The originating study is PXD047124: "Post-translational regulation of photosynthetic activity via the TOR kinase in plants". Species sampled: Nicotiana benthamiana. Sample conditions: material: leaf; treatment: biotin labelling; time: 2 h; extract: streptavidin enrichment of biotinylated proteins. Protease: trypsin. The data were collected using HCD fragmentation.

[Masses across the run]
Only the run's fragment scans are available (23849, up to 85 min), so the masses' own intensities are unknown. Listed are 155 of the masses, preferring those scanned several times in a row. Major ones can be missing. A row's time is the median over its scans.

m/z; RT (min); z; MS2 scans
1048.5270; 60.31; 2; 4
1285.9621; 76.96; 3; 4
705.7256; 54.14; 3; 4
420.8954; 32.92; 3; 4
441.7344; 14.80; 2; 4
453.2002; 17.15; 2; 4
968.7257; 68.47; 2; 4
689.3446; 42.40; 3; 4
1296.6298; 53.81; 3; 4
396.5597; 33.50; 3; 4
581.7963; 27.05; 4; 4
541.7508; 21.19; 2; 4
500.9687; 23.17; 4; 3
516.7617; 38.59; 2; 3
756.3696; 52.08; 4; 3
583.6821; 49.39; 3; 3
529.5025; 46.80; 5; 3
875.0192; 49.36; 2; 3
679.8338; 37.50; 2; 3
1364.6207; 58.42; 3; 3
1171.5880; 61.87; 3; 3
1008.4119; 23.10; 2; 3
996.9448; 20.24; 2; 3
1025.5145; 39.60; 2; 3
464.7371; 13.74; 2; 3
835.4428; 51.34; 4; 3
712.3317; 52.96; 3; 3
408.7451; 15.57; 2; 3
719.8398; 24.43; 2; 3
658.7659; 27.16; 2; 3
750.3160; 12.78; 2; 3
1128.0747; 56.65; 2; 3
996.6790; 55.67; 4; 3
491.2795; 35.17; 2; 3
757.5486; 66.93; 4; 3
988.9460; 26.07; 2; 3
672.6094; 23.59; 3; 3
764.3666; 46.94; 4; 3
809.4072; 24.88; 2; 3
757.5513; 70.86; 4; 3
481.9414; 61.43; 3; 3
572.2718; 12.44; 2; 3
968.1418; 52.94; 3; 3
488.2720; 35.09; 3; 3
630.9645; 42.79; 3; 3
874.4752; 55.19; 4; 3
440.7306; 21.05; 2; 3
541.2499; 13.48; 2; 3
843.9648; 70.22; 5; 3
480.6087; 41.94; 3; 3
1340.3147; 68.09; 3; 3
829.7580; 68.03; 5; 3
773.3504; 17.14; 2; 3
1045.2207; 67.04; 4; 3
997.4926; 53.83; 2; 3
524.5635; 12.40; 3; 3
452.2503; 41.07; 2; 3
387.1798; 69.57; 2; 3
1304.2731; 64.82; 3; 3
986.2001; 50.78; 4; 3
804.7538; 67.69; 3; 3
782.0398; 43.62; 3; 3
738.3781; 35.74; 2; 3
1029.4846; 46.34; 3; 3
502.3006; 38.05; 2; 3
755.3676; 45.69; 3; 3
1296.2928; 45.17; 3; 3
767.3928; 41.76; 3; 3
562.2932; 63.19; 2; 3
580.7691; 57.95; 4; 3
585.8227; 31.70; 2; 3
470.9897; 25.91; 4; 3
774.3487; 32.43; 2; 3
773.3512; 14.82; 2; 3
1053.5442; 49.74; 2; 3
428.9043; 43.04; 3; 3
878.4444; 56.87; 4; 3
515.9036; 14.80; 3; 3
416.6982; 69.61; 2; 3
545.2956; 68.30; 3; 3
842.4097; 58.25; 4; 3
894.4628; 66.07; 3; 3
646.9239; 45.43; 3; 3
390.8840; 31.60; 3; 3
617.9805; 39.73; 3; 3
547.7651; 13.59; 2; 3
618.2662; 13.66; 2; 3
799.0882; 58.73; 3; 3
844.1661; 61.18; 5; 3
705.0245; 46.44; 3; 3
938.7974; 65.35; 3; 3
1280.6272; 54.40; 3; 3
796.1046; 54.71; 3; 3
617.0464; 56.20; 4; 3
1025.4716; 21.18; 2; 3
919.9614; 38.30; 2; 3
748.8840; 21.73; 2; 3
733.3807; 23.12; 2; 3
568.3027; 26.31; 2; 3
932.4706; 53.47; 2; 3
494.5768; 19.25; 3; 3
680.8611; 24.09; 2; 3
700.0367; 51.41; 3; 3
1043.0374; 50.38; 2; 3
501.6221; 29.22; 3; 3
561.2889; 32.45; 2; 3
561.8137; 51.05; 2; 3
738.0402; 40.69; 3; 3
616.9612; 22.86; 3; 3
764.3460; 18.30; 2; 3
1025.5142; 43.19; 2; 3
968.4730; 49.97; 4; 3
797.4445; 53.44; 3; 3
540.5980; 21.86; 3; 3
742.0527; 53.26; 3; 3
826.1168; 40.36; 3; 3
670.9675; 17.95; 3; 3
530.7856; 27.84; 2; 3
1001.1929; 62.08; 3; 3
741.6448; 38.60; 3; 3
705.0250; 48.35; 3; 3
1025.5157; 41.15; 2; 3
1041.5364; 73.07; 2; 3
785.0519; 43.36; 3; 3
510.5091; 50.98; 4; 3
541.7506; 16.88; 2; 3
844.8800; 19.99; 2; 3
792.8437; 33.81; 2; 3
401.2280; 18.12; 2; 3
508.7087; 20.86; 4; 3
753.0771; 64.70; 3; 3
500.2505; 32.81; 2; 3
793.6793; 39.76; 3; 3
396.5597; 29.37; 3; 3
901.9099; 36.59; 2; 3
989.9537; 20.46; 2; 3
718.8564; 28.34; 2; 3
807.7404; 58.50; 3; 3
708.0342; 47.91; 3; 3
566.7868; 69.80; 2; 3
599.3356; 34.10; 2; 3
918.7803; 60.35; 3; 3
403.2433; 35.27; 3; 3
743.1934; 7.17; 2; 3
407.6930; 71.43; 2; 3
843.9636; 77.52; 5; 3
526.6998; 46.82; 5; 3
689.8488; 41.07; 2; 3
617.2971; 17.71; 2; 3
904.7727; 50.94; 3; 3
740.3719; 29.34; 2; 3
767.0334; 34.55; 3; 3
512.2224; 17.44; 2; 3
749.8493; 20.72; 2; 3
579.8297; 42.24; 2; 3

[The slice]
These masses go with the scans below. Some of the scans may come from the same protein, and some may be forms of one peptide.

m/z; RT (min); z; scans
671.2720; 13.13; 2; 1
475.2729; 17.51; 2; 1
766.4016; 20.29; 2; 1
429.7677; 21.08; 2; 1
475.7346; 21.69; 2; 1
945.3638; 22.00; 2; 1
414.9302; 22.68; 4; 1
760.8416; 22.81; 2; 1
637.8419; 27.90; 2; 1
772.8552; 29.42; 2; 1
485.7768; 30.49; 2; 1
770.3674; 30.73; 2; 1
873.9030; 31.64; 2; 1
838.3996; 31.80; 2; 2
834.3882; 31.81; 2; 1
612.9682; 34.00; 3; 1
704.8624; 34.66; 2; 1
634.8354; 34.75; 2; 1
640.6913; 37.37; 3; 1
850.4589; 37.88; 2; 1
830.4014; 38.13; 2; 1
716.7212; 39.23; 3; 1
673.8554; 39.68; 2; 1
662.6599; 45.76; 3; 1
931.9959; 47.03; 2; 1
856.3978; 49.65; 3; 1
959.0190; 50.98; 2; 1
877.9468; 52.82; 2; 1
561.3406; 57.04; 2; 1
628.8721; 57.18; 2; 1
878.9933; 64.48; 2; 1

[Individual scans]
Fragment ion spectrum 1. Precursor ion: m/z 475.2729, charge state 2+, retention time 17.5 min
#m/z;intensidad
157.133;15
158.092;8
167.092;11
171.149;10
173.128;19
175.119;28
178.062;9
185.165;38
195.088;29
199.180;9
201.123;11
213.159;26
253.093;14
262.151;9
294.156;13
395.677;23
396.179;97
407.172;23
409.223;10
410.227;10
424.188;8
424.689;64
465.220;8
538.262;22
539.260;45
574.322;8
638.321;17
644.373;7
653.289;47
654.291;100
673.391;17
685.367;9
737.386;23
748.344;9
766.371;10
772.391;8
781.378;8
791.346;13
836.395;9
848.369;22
Interpretation: LVVVSAM(+15.99)SK, 90%
Assigned peaks: 539.26 y5 | 638.32 y6 | 737.39 y7 | 213.16 b2 | 574.32 y6-CH4SO | 673.39 y7-CH4SO | 185.17 a2

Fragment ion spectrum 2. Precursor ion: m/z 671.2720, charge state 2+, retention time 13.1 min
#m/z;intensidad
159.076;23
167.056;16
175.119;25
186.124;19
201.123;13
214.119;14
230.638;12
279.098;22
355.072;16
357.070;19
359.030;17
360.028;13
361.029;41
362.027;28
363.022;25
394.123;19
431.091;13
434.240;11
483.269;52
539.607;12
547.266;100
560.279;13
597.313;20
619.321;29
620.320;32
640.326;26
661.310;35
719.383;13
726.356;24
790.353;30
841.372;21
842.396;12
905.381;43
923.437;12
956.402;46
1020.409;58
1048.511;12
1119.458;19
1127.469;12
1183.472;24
Interpretation: SAYDDENPQM(+15.99)R, 99%
Assigned peaks: 175.12 y1 | 547.27 y4 | 661.31 y5 | 790.35 y6 | 905.38 y7 | 1183.47 y9 | 159.08 b2 | 483.27 y4-CH4SO | 597.31 y5-CH4SO | 726.36 y6-CH4SO | 394.12 internal YDD

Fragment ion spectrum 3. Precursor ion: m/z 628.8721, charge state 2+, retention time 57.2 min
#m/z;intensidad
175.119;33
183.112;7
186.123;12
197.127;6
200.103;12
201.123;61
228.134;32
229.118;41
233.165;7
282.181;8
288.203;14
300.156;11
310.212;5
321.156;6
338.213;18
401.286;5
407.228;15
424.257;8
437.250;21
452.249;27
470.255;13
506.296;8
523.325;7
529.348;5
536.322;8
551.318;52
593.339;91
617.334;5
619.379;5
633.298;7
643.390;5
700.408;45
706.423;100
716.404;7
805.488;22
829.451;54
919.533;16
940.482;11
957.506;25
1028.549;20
Interpretation: (-17.03)-QLLNVLGVVYR, 99%
Assigned peaks: 175.12 y1 | 437.25 y3 | 536.32 y4 | 593.34 y5 | 706.42 y6 | 805.49 y7 | 919.53 y8 | 452.25 b4 | 551.32 b5 | 321.16 y2-NH3 | 197.13 a2 | 310.21 a3 | 424.26 a4 | 523.33 a5 | 228.13 internal LN

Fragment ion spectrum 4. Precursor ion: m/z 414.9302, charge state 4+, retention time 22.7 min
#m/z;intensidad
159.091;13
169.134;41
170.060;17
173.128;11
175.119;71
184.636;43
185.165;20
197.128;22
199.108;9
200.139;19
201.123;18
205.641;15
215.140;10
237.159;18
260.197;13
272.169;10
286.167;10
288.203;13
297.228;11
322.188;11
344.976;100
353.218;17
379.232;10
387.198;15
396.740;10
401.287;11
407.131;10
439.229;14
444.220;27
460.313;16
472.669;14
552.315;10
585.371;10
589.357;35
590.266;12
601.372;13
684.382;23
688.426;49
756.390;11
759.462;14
Interpretation: none found

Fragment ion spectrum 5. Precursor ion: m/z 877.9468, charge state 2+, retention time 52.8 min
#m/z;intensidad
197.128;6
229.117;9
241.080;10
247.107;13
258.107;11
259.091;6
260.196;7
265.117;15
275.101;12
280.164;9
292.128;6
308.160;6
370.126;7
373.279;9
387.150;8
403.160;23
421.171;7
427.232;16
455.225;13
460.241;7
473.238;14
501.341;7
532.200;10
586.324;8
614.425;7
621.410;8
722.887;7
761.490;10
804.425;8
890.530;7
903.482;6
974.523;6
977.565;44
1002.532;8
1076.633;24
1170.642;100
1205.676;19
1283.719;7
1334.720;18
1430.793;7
Interpretation: EYQEEVSEFLQLIK, 99%
Assigned peaks: 260.20 y2 | 373.28 y3 | 501.34 y4 | 614.43 y5 | 761.49 y6 | 890.53 y7 | 977.57 y8 | 1076.63 y9 | 1205.68 y10 | 1334.72 y11 | 421.17 b3 | 722.89 y12-H2O^2+ | 804.43 y13-H2O^2+ | 275.10 b2-H2O | 403.16 b3-H2O | 532.20 b4-H2O | 265.12 a2 | 229.12 internal EV | 241.08 internal EE-H2O | 258.11 internal QE | 259.09 internal EE | 292.13 internal YQ | 387.15 internal QEE

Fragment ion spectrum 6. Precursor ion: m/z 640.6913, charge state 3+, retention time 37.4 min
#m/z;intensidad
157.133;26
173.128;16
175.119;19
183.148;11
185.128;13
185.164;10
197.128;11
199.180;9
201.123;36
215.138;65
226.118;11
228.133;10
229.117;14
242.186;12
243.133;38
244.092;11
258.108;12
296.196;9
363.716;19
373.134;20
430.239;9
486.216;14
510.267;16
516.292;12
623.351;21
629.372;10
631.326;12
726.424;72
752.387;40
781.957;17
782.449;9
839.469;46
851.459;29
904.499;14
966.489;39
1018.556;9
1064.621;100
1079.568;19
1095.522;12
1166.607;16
Interpretation: LEDGAELKPQIPLLNNR, 99%
Assigned peaks: 175.12 y1 | 516.29 y4 | 629.37 y5 | 726.42 y6 | 363.72 y6^2+ | 1064.62 y9 | 781.96 y14^2+ | 839.47 y15^2+ | 243.13 b2 | 486.22 b5 | 215.14 a2 | 226.12 internal PQ | 228.13 internal LN | 242.19 internal LK | 244.09 internal DGA | 258.11 internal GAE | 373.13 internal EDGA

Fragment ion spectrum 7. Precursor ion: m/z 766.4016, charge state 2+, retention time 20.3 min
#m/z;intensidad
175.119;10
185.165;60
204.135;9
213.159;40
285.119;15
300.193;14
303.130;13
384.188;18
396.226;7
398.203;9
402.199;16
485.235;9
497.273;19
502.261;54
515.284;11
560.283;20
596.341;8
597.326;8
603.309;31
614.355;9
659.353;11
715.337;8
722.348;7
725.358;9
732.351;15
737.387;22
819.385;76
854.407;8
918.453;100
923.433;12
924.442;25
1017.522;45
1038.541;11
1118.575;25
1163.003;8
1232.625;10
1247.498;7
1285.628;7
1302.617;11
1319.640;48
Interpretation: VLSNTVVSETPSGNK, 99%
Assigned peaks: 502.26 y5 | 603.31 y6 | 732.35 y7 | 819.39 y8 | 918.45 y9 | 1017.52 y10 | 1118.58 y11 | 1232.63 y12 | 1319.64 y13 | 213.16 b2 | 300.19 b3 | 515.28 b5 | 614.36 b6 | 485.24 y5-NH3 | 715.34 y7-NH3 | 1302.62 y13-NH3 | 396.23 b4-H2O | 497.27 b5-H2O | 596.34 b6-H2O | 597.33 b6-NH3 | 185.17 a2 | 285.12 internal SNT-H2O | 303.13 internal SNT | 402.20 internal SNTV

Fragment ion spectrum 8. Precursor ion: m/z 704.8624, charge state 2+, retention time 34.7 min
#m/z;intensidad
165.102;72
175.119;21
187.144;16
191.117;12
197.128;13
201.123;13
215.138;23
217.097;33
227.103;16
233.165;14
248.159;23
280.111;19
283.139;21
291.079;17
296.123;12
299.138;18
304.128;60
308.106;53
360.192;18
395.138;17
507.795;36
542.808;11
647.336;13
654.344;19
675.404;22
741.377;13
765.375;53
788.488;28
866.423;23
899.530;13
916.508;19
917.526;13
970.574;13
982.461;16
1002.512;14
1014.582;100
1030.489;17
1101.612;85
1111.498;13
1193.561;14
Interpretation: FC(+57.02)SPELSNIITK, 99%
Assigned peaks: 248.16 y2 | 675.40 y6 | 788.49 y7 | 917.53 y8 | 1014.58 y9 | 507.80 y9^2+ | 1101.61 y10 | 308.11 b2 | 395.14 b3 | 280.11 a2 | 187.14 internal IT-CO | 197.13 internal IT-H2O | 201.12 internal LS | 215.14 internal IT | 227.10 internal PE | 654.34 internal PELSNI

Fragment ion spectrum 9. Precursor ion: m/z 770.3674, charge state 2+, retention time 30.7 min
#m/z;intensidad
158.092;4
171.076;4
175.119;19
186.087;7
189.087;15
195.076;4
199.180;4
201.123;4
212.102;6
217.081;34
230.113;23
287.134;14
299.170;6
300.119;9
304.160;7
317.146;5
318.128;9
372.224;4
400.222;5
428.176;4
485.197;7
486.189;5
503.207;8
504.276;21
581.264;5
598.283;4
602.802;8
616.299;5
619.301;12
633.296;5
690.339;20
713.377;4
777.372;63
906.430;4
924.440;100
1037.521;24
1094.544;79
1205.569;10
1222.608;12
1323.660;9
Interpretation: SETQGLFSADSIER, 99%
Assigned peaks: 175.12 y1 | 304.16 y2 | 504.28 y4 | 619.30 y5 | 690.34 y6 | 777.37 y7 | 924.44 y8 | 1037.52 y9 | 1094.54 y10 | 1222.61 y11 | 1323.66 y12 | 217.08 b2 | 318.13 b3 | 503.21 b5 | 616.30 b6 | 158.09 y1-NH3 | 287.13 y2-NH3 | 400.22 y3-NH3 | 906.43 y8-H2O | 1205.57 y11-NH3 | 602.80 y11-H2O^2+ | 300.12 b3-H2O | 428.18 b4-H2O | 485.20 b5-H2O | 598.28 b6-H2O | 189.09 a2 | 186.09 internal QG | 201.12 internal SI | 212.10 internal TQ-H2O | 230.11 internal TQ | 299.17 internal QGL

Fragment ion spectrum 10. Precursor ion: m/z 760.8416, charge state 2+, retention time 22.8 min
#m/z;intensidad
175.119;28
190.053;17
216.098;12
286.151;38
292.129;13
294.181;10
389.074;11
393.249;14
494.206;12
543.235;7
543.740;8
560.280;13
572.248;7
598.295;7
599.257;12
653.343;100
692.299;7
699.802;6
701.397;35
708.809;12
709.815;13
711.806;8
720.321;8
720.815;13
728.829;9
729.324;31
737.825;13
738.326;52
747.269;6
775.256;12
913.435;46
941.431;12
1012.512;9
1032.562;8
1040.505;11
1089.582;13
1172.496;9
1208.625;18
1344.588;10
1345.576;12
Interpretation: (+42.01)-M(+15.99)YQVDIDHGQEK, 90%
Assigned peaks: 598.30 y5 | 941.43 y8 | 1040.51 y9 | 190.05 b1

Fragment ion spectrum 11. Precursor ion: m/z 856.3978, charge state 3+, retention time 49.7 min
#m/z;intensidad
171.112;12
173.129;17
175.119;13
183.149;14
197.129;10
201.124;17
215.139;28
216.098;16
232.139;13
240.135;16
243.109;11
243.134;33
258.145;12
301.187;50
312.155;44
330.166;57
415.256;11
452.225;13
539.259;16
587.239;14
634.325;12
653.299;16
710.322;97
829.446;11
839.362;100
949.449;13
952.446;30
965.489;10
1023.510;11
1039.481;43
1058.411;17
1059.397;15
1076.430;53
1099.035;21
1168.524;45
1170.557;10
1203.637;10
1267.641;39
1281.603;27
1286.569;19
Interpretation: SGAFGTYDYNPLLESLEGNSGYGR, 99%
Assigned peaks: 175.12 y1 | 232.14 y2 | 452.23 y4 | 539.26 y5 | 653.30 y6 | 710.32 y7 | 839.36 y8 | 952.45 y9 | 1039.48 y10 | 1168.52 y11 | 1281.60 y12 | 216.10 b3 | 1076.43 b10 | 1286.57 b12 | 1058.41 b10-H2O | 1059.40 b10-NH3 | 173.13 internal SL-CO | 201.12 internal SL | 215.14 internal LE-CO | 243.13 internal LE | 312.16 internal LES-H2O | 330.17 internal LES

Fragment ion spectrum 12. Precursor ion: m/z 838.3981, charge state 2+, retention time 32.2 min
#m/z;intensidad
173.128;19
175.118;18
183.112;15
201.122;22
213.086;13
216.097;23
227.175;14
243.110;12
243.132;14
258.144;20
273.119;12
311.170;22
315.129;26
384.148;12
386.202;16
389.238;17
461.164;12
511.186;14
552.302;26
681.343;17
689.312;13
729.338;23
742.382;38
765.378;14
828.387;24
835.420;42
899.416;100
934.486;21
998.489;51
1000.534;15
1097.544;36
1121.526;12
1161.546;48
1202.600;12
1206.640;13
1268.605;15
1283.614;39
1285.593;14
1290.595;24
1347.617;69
Interpretation: LSQGEYVAM(+15.99)EYLEK, 99%
Assigned peaks: 389.24 y3 | 552.30 y4 | 681.34 y5 | 828.39 y6 | 899.42 y7 | 998.49 y8 | 1161.55 y9 | 1290.60 y10 | 1347.62 y11 | 201.12 b2 | 386.20 b4 | 258.14 y2-H2O | 835.42 y7-CH4SO | 934.49 y8-CH4SO | 1097.54 y9-CH4SO | 1283.61 y11-CH4SO | 729.34 y12-H2O^2+ | 183.11 b2-H2O | 311.17 b3-H2O | 173.13 a2 | 216.10 internal SQ | 243.13 internal LE | 273.12 internal SQG | 315.13 internal QGE | 511.19 internal AM(+15.99)EY

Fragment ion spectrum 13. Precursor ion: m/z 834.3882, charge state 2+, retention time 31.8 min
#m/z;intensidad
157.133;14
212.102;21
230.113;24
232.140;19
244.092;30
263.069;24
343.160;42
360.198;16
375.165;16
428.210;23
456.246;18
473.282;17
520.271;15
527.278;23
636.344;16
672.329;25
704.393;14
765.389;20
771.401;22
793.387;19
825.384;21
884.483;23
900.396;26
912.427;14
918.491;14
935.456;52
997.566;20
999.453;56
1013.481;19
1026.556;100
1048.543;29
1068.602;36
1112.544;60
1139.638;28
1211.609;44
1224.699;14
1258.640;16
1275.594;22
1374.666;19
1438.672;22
Interpretation: QTYYLSM(+15.99)EYLQGR, 99%
Assigned peaks: 232.14 y2 | 360.20 y3 | 473.28 y4 | 636.34 y5 | 765.39 y6 | 912.43 y7 | 999.45 y8 | 1112.54 y9 | 1275.59 y10 | 1438.67 y11 | 230.11 b2 | 935.46 y8-CH4SO | 1048.54 y9-CH4SO | 1211.61 y10-CH4SO | 1374.67 y11-CH4SO | 212.10 b2-H2O | 375.17 b3-H2O | 825.38 parent-H2O^2+
Likely also present: AIQDVLPNQNEVVVK, charge 2, m/z 833.46; its peaks: 428.21 b4 | 527.28 b5 | 1026.56 y9 | 1139.64 y10

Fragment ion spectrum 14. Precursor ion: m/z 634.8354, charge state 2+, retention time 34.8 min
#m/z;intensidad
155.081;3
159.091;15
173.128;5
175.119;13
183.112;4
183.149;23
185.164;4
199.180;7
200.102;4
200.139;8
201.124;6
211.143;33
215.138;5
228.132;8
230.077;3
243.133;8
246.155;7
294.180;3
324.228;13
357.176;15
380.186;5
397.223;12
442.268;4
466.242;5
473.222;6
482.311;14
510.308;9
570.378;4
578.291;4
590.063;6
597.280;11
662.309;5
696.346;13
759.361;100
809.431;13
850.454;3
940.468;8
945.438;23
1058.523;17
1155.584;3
Interpretation: LPLWPSAEEAR, 99%
Assigned peaks: 175.12 y1 | 246.16 y2 | 662.31 y6 | 759.36 y7 | 380.19 y7^2+ | 945.44 y8 | 473.22 y8^2+ | 1058.52 y9 | 1155.58 y10 | 578.29 y10^2+ | 211.14 b2 | 324.23 b3 | 510.31 b4 | 183.15 a2 | 482.31 a4 | 397.22 internal PLW | 159.09 imm(W)

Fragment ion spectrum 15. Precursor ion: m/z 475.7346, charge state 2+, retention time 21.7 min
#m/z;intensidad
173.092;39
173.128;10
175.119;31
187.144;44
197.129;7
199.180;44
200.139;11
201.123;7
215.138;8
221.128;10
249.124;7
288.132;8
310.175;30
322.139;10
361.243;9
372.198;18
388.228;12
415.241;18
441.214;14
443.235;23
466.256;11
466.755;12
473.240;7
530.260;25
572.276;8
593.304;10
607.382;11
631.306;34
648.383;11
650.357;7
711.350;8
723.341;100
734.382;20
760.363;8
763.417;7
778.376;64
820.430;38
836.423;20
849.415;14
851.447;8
Interpretation: TAFTGYYK, 99%
Assigned peaks: 310.18 y2 | 473.24 y3 | 530.26 y4 | 631.31 y5 | 778.38 y6 | 849.42 y7 | 173.09 b2 | 760.36 y6-H2O | 322.14 internal TGY

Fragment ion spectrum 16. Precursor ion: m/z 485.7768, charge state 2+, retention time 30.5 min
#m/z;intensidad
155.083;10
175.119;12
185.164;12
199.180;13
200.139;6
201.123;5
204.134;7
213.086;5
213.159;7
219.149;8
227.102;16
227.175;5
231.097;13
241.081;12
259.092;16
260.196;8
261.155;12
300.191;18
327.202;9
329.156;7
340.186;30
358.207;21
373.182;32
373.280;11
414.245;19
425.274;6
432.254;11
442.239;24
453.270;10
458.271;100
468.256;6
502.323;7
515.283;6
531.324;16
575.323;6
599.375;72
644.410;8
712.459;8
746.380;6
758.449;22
Interpretation: EEIPELLK, 99%
Assigned peaks: 260.20 y2 | 373.28 y3 | 502.32 y4 | 599.38 y5 | 300.19 y5^2+ | 712.46 y6 | 259.09 b2 | 241.08 b2-H2O | 231.10 a2 | 340.19 internal EIP | 453.27 internal IPEL

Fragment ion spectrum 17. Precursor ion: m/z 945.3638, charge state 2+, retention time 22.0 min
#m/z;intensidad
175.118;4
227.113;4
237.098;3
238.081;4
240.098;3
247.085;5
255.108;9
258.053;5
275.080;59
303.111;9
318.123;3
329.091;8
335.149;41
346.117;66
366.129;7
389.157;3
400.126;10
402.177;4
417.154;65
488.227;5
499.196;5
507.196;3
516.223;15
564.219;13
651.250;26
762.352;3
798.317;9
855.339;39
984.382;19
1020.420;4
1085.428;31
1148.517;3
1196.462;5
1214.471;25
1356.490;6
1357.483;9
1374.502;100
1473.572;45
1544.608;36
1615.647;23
Interpretation: NC(+57.02)AAVC(+57.02)ETEGFSGGDC(+57.02)R, 99%
Assigned peaks: 175.12 y1 | 335.15 y2 | 507.20 y4 | 564.22 y5 | 651.25 y6 | 798.32 y7 | 855.34 y8 | 984.38 y9 | 1085.43 y10 | 1214.47 y11 | 1374.50 y12 | 1473.57 y13 | 1544.61 y14 | 1615.65 y15 | 275.08 b2 | 346.12 b3 | 417.15 b4 | 516.22 b5 | 1196.46 y11-H2O | 1356.49 y12-H2O | 1357.48 y12-NH3 | 258.05 b2-NH3 | 329.09 b3-NH3 | 400.13 b4-NH3 | 499.20 b5-NH3 | 247.09 a2 | 318.12 a3 | 389.16 a4 | 488.23 a5 | 303.11 internal C(+57.02)AA | 402.18 internal C(+57.02)AAV

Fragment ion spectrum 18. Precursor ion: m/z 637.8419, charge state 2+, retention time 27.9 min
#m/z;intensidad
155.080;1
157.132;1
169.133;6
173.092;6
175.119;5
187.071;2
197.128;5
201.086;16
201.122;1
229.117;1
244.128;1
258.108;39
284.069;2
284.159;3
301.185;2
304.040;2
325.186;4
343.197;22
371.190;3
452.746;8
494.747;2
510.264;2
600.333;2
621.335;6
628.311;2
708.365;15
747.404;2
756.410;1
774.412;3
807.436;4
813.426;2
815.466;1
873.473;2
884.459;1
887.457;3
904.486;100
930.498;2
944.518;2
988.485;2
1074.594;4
Interpretation: AEGIPVSPYSVR, 95%
Assigned peaks: 175.12 y1 | 621.34 y5 | 708.37 y6 | 807.44 y7 | 904.49 y8 | 452.75 y8^2+ | 1074.59 y10 | 201.09 b2 | 258.11 b3 | 371.19 b4 | 887.46 y8-NH3 | 173.09 a2 | 343.20 a4 | 169.13 internal PV-CO | 187.07 internal EG | 197.13 internal PV | 284.16 internal PVS

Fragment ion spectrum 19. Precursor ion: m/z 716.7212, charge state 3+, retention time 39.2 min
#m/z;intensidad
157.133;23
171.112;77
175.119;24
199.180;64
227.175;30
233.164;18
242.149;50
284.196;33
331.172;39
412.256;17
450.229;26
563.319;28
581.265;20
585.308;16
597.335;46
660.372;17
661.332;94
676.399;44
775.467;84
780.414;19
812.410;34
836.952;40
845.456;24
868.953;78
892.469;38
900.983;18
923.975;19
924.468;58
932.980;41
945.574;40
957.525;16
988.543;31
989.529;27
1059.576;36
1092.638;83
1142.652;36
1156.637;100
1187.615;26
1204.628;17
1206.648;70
Interpretation: VAIQLNDTHPTLAIPELM(+15.99)R, 99%
Assigned peaks: 175.12 y1 | 661.33 y5 | 331.17 y5^2+ | 845.46 y7 | 1059.58 y9 | 1156.64 y10 | 812.41 y14^2+ | 868.95 y15^2+ | 932.98 y16^2+ | 989.53 y17^2+ | 171.11 b2 | 284.20 b3 | 412.26 b4 | 597.34 y5-CH4SO | 1092.64 y10-CH4SO | 780.41 y14-CH4SO^2+ | 836.95 y15-CH4SO^2+ | 900.98 y16-CH4SO^2+ | 923.98 y16-H2O^2+ | 924.47 y16-NH3^2+ | 957.53 y17-CH4SO^2+ | 242.15 internal IQ
Likely also present: ILGGM(+15.99)GIVILSTSR, charge 2, m/z 716.91; its peaks: 227.18 b2 | 450.23 y4 | 676.40 y6 | 775.47 y7 | 945.57 y9 | 1206.65 y12

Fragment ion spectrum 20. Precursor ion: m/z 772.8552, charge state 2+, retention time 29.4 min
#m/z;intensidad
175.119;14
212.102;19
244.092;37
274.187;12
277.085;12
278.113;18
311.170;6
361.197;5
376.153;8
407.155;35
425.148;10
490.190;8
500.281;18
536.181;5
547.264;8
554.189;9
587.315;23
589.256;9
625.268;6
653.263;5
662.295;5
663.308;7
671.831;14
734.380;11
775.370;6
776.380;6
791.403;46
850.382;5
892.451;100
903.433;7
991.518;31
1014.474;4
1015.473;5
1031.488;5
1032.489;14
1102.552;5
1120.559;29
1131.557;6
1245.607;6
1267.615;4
Interpretation: GGYM(+15.99)EVTGFSPEVR, 99%
Assigned peaks: 175.12 y1 | 274.19 y2 | 500.28 y4 | 587.32 y5 | 734.38 y6 | 791.40 y7 | 892.45 y8 | 991.52 y9 | 1120.56 y10 | 278.11 b3 | 425.15 b4 | 554.19 b5 | 653.26 b6 | 1102.55 y10-H2O | 490.19 b5-CH4SO | 536.18 b5-H2O | 625.27 a6 | 277.09 internal M(+15.99)E | 376.15 internal M(+15.99)EV

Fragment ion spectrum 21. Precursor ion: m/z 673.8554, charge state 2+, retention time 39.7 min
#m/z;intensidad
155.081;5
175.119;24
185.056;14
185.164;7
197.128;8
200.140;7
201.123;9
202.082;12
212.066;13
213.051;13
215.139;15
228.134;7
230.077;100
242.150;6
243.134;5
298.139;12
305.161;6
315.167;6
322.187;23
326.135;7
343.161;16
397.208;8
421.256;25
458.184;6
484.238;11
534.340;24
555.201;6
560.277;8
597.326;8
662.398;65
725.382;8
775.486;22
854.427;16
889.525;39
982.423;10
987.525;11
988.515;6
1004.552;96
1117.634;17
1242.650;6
Interpretation: DNIDNIQIVFR, 99%
Assigned peaks: 175.12 y1 | 322.19 y2 | 421.26 y3 | 534.34 y4 | 662.40 y5 | 775.49 y6 | 889.53 y7 | 1004.55 y8 | 1117.63 y9 | 230.08 b2 | 343.16 b3 | 458.18 b4 | 305.16 y2-NH3 | 987.53 y8-NH3 | 212.07 b2-H2O | 213.05 b2-NH3 | 326.14 b3-NH3 | 555.20 b5-NH3 | 202.08 a2 | 315.17 a3 | 200.14 internal NI-CO | 228.13 internal NI | 242.15 internal IQ

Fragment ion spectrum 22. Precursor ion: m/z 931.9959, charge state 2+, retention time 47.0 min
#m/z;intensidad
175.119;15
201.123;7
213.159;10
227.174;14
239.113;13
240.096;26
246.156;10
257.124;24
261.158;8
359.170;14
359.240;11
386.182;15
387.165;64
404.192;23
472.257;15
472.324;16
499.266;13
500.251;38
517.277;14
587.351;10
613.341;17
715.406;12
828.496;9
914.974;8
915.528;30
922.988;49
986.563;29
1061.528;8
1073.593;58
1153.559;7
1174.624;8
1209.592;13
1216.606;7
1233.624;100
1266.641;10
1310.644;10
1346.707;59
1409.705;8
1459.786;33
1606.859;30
Interpretation: QQFLLC(+57.02)SASLQDIIAR, 99%
Assigned peaks: 175.12 y1 | 246.16 y2 | 359.24 y3 | 472.32 y4 | 587.35 y5 | 715.41 y6 | 828.50 y7 | 915.53 y8 | 986.56 y9 | 1073.59 y10 | 1233.62 y11 | 1346.71 y12 | 1459.79 y13 | 1606.86 y14 | 257.12 b2 | 404.19 b3 | 517.28 b4 | 1216.61 y11-NH3 | 239.11 b2-H2O | 240.10 b2-NH3 | 386.18 b3-H2O | 387.17 b3-NH3 | 499.27 b4-H2O | 500.25 b4-NH3 | 922.99 parent-H2O^2+ | 201.12 internal SL | 227.17 internal LL | 261.16 internal FL

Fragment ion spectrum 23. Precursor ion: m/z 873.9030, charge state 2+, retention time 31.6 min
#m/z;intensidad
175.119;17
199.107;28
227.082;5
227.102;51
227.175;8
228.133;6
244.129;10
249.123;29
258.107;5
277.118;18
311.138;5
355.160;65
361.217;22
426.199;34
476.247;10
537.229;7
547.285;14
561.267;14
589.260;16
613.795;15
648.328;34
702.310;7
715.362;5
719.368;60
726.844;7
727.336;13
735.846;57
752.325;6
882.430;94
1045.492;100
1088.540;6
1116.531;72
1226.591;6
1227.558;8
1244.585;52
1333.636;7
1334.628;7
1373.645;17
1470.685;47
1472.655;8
Interpretation: FEPEQAYYATADSVR, 99%
Assigned peaks: 175.12 y1 | 361.22 y3 | 476.25 y4 | 547.29 y5 | 648.33 y6 | 719.37 y7 | 882.43 y8 | 1045.49 y9 | 1116.53 y10 | 1244.59 y11 | 1470.69 y13 | 735.85 y13^2+ | 277.12 b2 | 702.31 b6 | 1227.56 y11-NH3 | 613.80 y11-H2O^2+ | 726.84 y13-H2O^2+ | 727.34 y13-NH3^2+ | 249.12 a2 | 199.11 internal EP-CO | 227.10 internal EP | 244.13 internal ATA | 258.11 internal EQ | 355.16 internal PEQ | 426.20 internal PEQA | 589.26 internal PEQAY | 752.33 internal PEQAYY

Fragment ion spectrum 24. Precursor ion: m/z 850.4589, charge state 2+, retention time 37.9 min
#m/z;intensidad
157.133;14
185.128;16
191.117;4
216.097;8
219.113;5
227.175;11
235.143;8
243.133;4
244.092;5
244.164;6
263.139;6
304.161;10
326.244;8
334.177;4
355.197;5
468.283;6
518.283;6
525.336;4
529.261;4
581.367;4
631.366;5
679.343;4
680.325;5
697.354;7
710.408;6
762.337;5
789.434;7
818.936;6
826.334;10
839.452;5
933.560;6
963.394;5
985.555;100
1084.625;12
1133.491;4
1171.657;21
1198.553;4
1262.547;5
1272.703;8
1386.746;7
Interpretation: ALENTSVPVSALLEEK, 99%
Assigned peaks: 518.28 y4 | 631.37 y5 | 789.43 y7 | 985.56 y9 | 1084.63 y10 | 1171.66 y11 | 1272.70 y12 | 1386.75 y13 | 185.13 b2 | 529.26 b5 | 697.35 b7-H2O | 157.13 a2 | 216.10 internal NT | 243.13 internal LE | 244.09 internal EN | 355.20 internal PVSA | 468.28 internal PVSAL | 581.37 internal PVSALL
Likely also present: ILVIEGLHPM(+15.99)YDER, charge 2, m/z 850.94; its peaks: 227.18 b2 | 304.16 y2 | 326.24 b3 | 826.33 y6 | 963.39 y7 | 1262.55 y10

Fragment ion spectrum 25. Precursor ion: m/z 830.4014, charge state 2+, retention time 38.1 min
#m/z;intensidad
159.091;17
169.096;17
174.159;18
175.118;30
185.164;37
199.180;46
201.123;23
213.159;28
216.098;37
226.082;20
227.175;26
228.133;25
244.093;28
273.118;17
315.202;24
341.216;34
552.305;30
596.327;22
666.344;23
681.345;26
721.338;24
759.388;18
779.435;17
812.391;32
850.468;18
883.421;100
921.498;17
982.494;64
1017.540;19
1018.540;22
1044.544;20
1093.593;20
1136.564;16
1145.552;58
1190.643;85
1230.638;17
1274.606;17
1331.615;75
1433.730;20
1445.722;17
Against scan 12, this peptide measures about 15.99 Da lighter. Recurring here: that scan's b2, y4 and y5. Shifted by that mass: scan 12's y6 to 812.39, y7 to 883.42, y8 to 982.49, y9 to 1145.55, y10 to 1274.61.
Interpretation: LSQGEYVAMEYLEK, 99%
Assigned peaks: 552.31 y4 | 681.35 y5 | 812.39 y6 | 883.42 y7 | 982.49 y8 | 1145.55 y9 | 1274.61 y10 | 1331.62 y11 | 201.12 b2 | 721.34 y12-H2O^2+ | 273.12 internal SQG

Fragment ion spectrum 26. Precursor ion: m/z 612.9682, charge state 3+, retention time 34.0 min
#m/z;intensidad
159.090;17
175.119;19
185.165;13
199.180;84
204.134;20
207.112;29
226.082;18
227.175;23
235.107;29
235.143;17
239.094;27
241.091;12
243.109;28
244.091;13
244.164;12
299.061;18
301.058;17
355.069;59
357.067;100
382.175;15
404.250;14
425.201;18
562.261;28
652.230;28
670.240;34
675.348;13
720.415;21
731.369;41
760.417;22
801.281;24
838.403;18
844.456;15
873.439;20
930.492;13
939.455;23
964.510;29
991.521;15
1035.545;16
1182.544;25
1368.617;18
Interpretation: unassigned

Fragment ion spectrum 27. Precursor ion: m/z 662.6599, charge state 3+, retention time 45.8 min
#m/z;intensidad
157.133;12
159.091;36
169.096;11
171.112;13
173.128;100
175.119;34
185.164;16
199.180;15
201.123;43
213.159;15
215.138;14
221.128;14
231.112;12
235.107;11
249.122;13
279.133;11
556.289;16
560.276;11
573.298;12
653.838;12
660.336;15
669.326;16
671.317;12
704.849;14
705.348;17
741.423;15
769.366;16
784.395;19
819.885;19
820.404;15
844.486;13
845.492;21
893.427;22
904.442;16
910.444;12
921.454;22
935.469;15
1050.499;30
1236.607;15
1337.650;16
Interpretation: SIFTEATSVEHLDAFYR, 99%
Assigned peaks: 175.12 y1 | 556.29 y4 | 671.32 y5 | 784.40 y6 | 921.45 y7 | 1050.50 y8 | 1236.61 y10 | 1337.65 y11 | 669.33 y11^2+ | 704.85 y12^2+ | 769.37 y13^2+ | 819.89 y14^2+ | 893.43 y15^2+ | 201.12 b2 | 904.44 y7-NH3 | 560.28 b5-H2O | 173.13 a2 | 221.13 internal FT-CO | 231.11 internal FT-H2O | 249.12 internal FT | 705.35 y12^2+ isotope

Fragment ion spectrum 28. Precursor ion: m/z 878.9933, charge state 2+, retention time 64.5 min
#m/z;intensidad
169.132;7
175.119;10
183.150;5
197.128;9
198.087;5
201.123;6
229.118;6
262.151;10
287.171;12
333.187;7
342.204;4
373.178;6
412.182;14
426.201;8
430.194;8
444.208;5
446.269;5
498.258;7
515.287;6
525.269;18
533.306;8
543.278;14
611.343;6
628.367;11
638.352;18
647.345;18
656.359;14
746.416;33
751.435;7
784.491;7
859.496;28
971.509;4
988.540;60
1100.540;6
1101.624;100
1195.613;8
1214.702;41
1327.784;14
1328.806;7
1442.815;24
Interpretation: GTGVDLIIEIVNSIASR, 99%
Assigned peaks: 175.12 y1 | 262.15 y2 | 333.19 y3 | 446.27 y4 | 533.31 y5 | 647.35 y6 | 746.42 y7 | 859.50 y8 | 988.54 y9 | 1101.62 y10 | 1214.70 y11 | 1327.78 y12 | 1442.82 y13 | 430.19 b5 | 543.28 b6 | 656.36 b7 | 515.29 y5-H2O | 971.51 y9-NH3 | 198.09 b3-H2O | 412.18 b5-H2O | 525.27 b6-H2O | 638.35 b7-H2O | 751.44 b8-H2O | 628.37 a7 | 201.12 internal SI | 229.12 internal DL | 342.20 internal DLI

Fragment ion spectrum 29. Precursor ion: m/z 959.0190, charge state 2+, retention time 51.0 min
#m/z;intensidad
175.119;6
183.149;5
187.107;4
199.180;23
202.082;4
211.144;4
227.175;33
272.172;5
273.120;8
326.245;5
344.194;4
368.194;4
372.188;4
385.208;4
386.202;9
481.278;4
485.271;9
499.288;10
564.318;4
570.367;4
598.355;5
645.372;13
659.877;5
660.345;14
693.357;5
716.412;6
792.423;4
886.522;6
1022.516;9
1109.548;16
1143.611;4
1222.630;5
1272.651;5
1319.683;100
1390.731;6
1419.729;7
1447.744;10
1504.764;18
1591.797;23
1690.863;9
Interpretation: LIVSGGAPLSTEVEEFLR, 99%
Assigned peaks: 175.12 y1 | 564.32 y4 | 693.36 y5 | 792.42 y6 | 1022.52 y8 | 1109.55 y9 | 1222.63 y10 | 1319.68 y11 | 660.35 y11^2+ | 1390.73 y12 | 1447.74 y13 | 1504.76 y14 | 1591.80 y15 | 1690.86 y16 | 227.18 b2 | 326.25 b3 | 598.36 b7 | 199.18 a2 | 183.15 internal PL-CO | 187.11 internal VS | 202.08 internal SGG | 211.14 internal PL | 273.12 internal SGGA

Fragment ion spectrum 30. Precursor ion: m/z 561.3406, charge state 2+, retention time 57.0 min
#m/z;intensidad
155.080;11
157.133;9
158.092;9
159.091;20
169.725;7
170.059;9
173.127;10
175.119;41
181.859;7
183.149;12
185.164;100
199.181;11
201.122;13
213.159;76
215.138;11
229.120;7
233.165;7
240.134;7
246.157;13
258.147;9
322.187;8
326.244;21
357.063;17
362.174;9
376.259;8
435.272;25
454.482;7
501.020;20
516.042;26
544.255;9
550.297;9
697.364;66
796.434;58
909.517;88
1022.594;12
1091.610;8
Interpretation: VLLVFDLFR, 99%
Assigned peaks: 175.12 y1 | 322.19 y2 | 435.27 y3 | 550.30 y4 | 697.36 y5 | 796.43 y6 | 909.52 y7 | 1022.59 y8 | 213.16 b2 | 326.24 b3 | 158.09 y1-NH3 | 185.16 a2 | 201.12 internal DL-CO | 229.12 internal DL

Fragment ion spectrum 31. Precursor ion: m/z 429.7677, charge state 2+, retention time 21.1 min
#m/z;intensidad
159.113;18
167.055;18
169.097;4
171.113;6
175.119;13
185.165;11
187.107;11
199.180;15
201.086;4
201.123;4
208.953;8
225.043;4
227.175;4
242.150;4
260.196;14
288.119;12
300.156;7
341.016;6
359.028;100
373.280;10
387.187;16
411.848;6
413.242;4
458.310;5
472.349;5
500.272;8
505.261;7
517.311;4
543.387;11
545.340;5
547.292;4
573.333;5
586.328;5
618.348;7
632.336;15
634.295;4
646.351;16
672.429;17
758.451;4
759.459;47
Interpretation: VSEAVILK, 99%
Assigned peaks: 260.20 y2 | 373.28 y3 | 472.35 y4 | 543.39 y5 | 672.43 y6 | 759.46 y7 | 187.11 b2 | 387.19 b4 | 169.10 b2-H2O | 159.11 a2 | 288.12 internal SEA | 300.16 internal EAV | 413.24 internal EAVI

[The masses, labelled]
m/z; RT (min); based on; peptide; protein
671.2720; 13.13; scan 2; SAYDDENPQM(+15.99)R; Potassium transporter (A0A1U7VTG5)
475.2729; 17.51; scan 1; LVVVSAM(+15.99)SK; Bifunctional aspartokinase/homoserine dehydrogenase, chloroplastic (A0A1S4A693)
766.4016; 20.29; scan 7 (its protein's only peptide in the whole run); VLSNTVVSETPSGNK; Protein IQ-DOMAIN 32 (A0A1U7Y9Y8) (rests on one peptide)
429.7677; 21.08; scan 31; VSEAVILK; Bifunctional aspartokinase/homoserine dehydrogenase, chloroplastic (A0A1S4A693)
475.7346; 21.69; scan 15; TAFTGYYK; Long-chain-fatty-acid--CoA ligase (A0A1U7WKC9)
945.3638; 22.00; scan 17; NC(+57.02)AAVC(+57.02)ETEGFSGGDC(+57.02)R; Defensin-like protein 2 (A0A172WC23)
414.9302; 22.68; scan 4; unknown; -
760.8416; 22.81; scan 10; (+42.01)-M(+15.99)YQVDIDHGQEK; Potassium transporter (A0A1U7VTG5)
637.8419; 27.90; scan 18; AEGIPVSPYSVR; Tripeptidyl-peptidase 2 (A0A1U7Y430)
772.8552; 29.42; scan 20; GGYM(+15.99)EVTGFSPEVR; alanine transaminase (A0A1U7XAD2)
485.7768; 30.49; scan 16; EEIPELLK; Delta-1-pyrroline-5-carboxylate synthase (A0A1S4AGF4)
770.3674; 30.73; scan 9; SETQGLFSADSIER; a variant or close relative of alanine transaminase (A0A1U7XAD2)
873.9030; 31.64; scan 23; FEPEQAYYATADSVR; Alpha-1,4 glucan phosphorylase (A0A1U7VA08)
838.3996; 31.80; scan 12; LSQGEYVAM(+15.99)EYLEK; Long-chain-fatty-acid--CoA ligase (A0A1U7WKC9)
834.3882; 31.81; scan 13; QTYYLSM(+15.99)EYLQGR; Alpha-1,4 glucan phosphorylase (A0A1U7VA08)
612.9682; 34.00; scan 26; unknown; -
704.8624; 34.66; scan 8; FC(+57.02)SPELSNIITK; Alpha-1,4 glucan phosphorylase (A0A1U7VA08)
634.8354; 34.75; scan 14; LPLWPSAEEAR; fructokinase (A0A1U7XLW1)
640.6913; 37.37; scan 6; LEDGAELKPQIPLLNNR; Tripeptidyl-peptidase 2 (A0A1U7Y430)
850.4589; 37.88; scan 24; ALENTSVPVSALLEEK; Tripeptidyl-peptidase 2 (A0A1U7Y430)
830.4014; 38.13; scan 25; LSQGEYVAMEYLEK; Long-chain-fatty-acid--CoA ligase (A0A1U7WKC9)
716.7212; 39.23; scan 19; VAIQLNDTHPTLAIPELM(+15.99)R; Alpha-1,4 glucan phosphorylase (A0A1U7VA08)
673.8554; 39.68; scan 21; DNIDNIQIVFR; NbG6PDH-Cyto
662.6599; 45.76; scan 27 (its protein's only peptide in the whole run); SIFTEATSVEHLDAFYR; acylaminoacyl-peptidase (A0A1U7W287) (rests on one peptide)
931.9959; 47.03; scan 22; QQFLLC(+57.02)SASLQDIIAR; Alpha-1,4 glucan phosphorylase (A0A1U7VA08)
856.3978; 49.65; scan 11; SGAFGTYDYNPLLESLEGNSGYGR; Alpha-1,4 glucan phosphorylase (A0A1U7VA08)
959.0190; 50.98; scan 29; LIVSGGAPLSTEVEEFLR; Long-chain-fatty-acid--CoA ligase (A0A1U7WKC9)
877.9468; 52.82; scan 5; EYQEEVSEFLQLIK; NbG6PDH-Cyto
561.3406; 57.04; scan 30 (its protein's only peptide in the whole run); VLLVFDLFR; SUVH1 (rests on one peptide)
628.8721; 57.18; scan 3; (-17.03)-QLLNVLGVVYR; Alpha-1,4 glucan phosphorylase (A0A1U7VA08)
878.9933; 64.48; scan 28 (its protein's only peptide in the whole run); GTGVDLIIEIVNSIASR; HECT-type E3 ubiquitin transferase (A0A1U7W608) (rests on one peptide)

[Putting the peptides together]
- Scans 1 and 31: 2 peptides of Bifunctional aspartokinase/homoserine dehydrogenase, chloroplastic (LOC107794170, A0A1S4A693, Nicotiana tabacum). These scans cover residues 125-133 and 331-338 of its 922 residues.
- Scans 2 and 10: 2 peptides of Potassium transporter (LOC104221752, A0A1U7VTG5, Nicotiana sylvestris). These scans cover residues 1-12 and 718-728 of its 818 residues.
- Scans 3, 8, 11, 13, 19, 22 and 23: 7 peptides of Alpha-1,4 glucan phosphorylase (LOC104215145, A0A1U7VA08, Nicotiana sylvestris). These scans cover residues 50-64, 85-97, 301-316, 336-354, 498-509, 581-591 and 753-776 of its 842 residues.
- Scans 5 and 21: 2 peptides of Glucose-6-phosphate 1-dehydrogenase (NbG6PDH-Cyto, F2Z9R1, Nicotiana benthamiana). These scans cover residues 92-105 and 235-245 of its 511 residues.
- Scans 6, 18 and 24: 3 peptides of Tripeptidyl-peptidase 2 (LOC104243251, A0A1U7Y430, Nicotiana sylvestris). These scans cover residues 542-553, 555-570 and 921-937 of its 1354 residues.
- Scans 9 and 20: 2 peptides of alanine transaminase (LOC104232014, A0A1U7XAD2, Nicotiana sylvestris) or of its close relatives.
- Scans 12, 15, 25 and 29: 3 peptides of Long-chain-fatty-acid--CoA ligase (LOC104224714, A0A1U7WKC9, Nicotiana sylvestris). These scans cover residues 389-406, 476-483 and 523-536 of its 663 residues.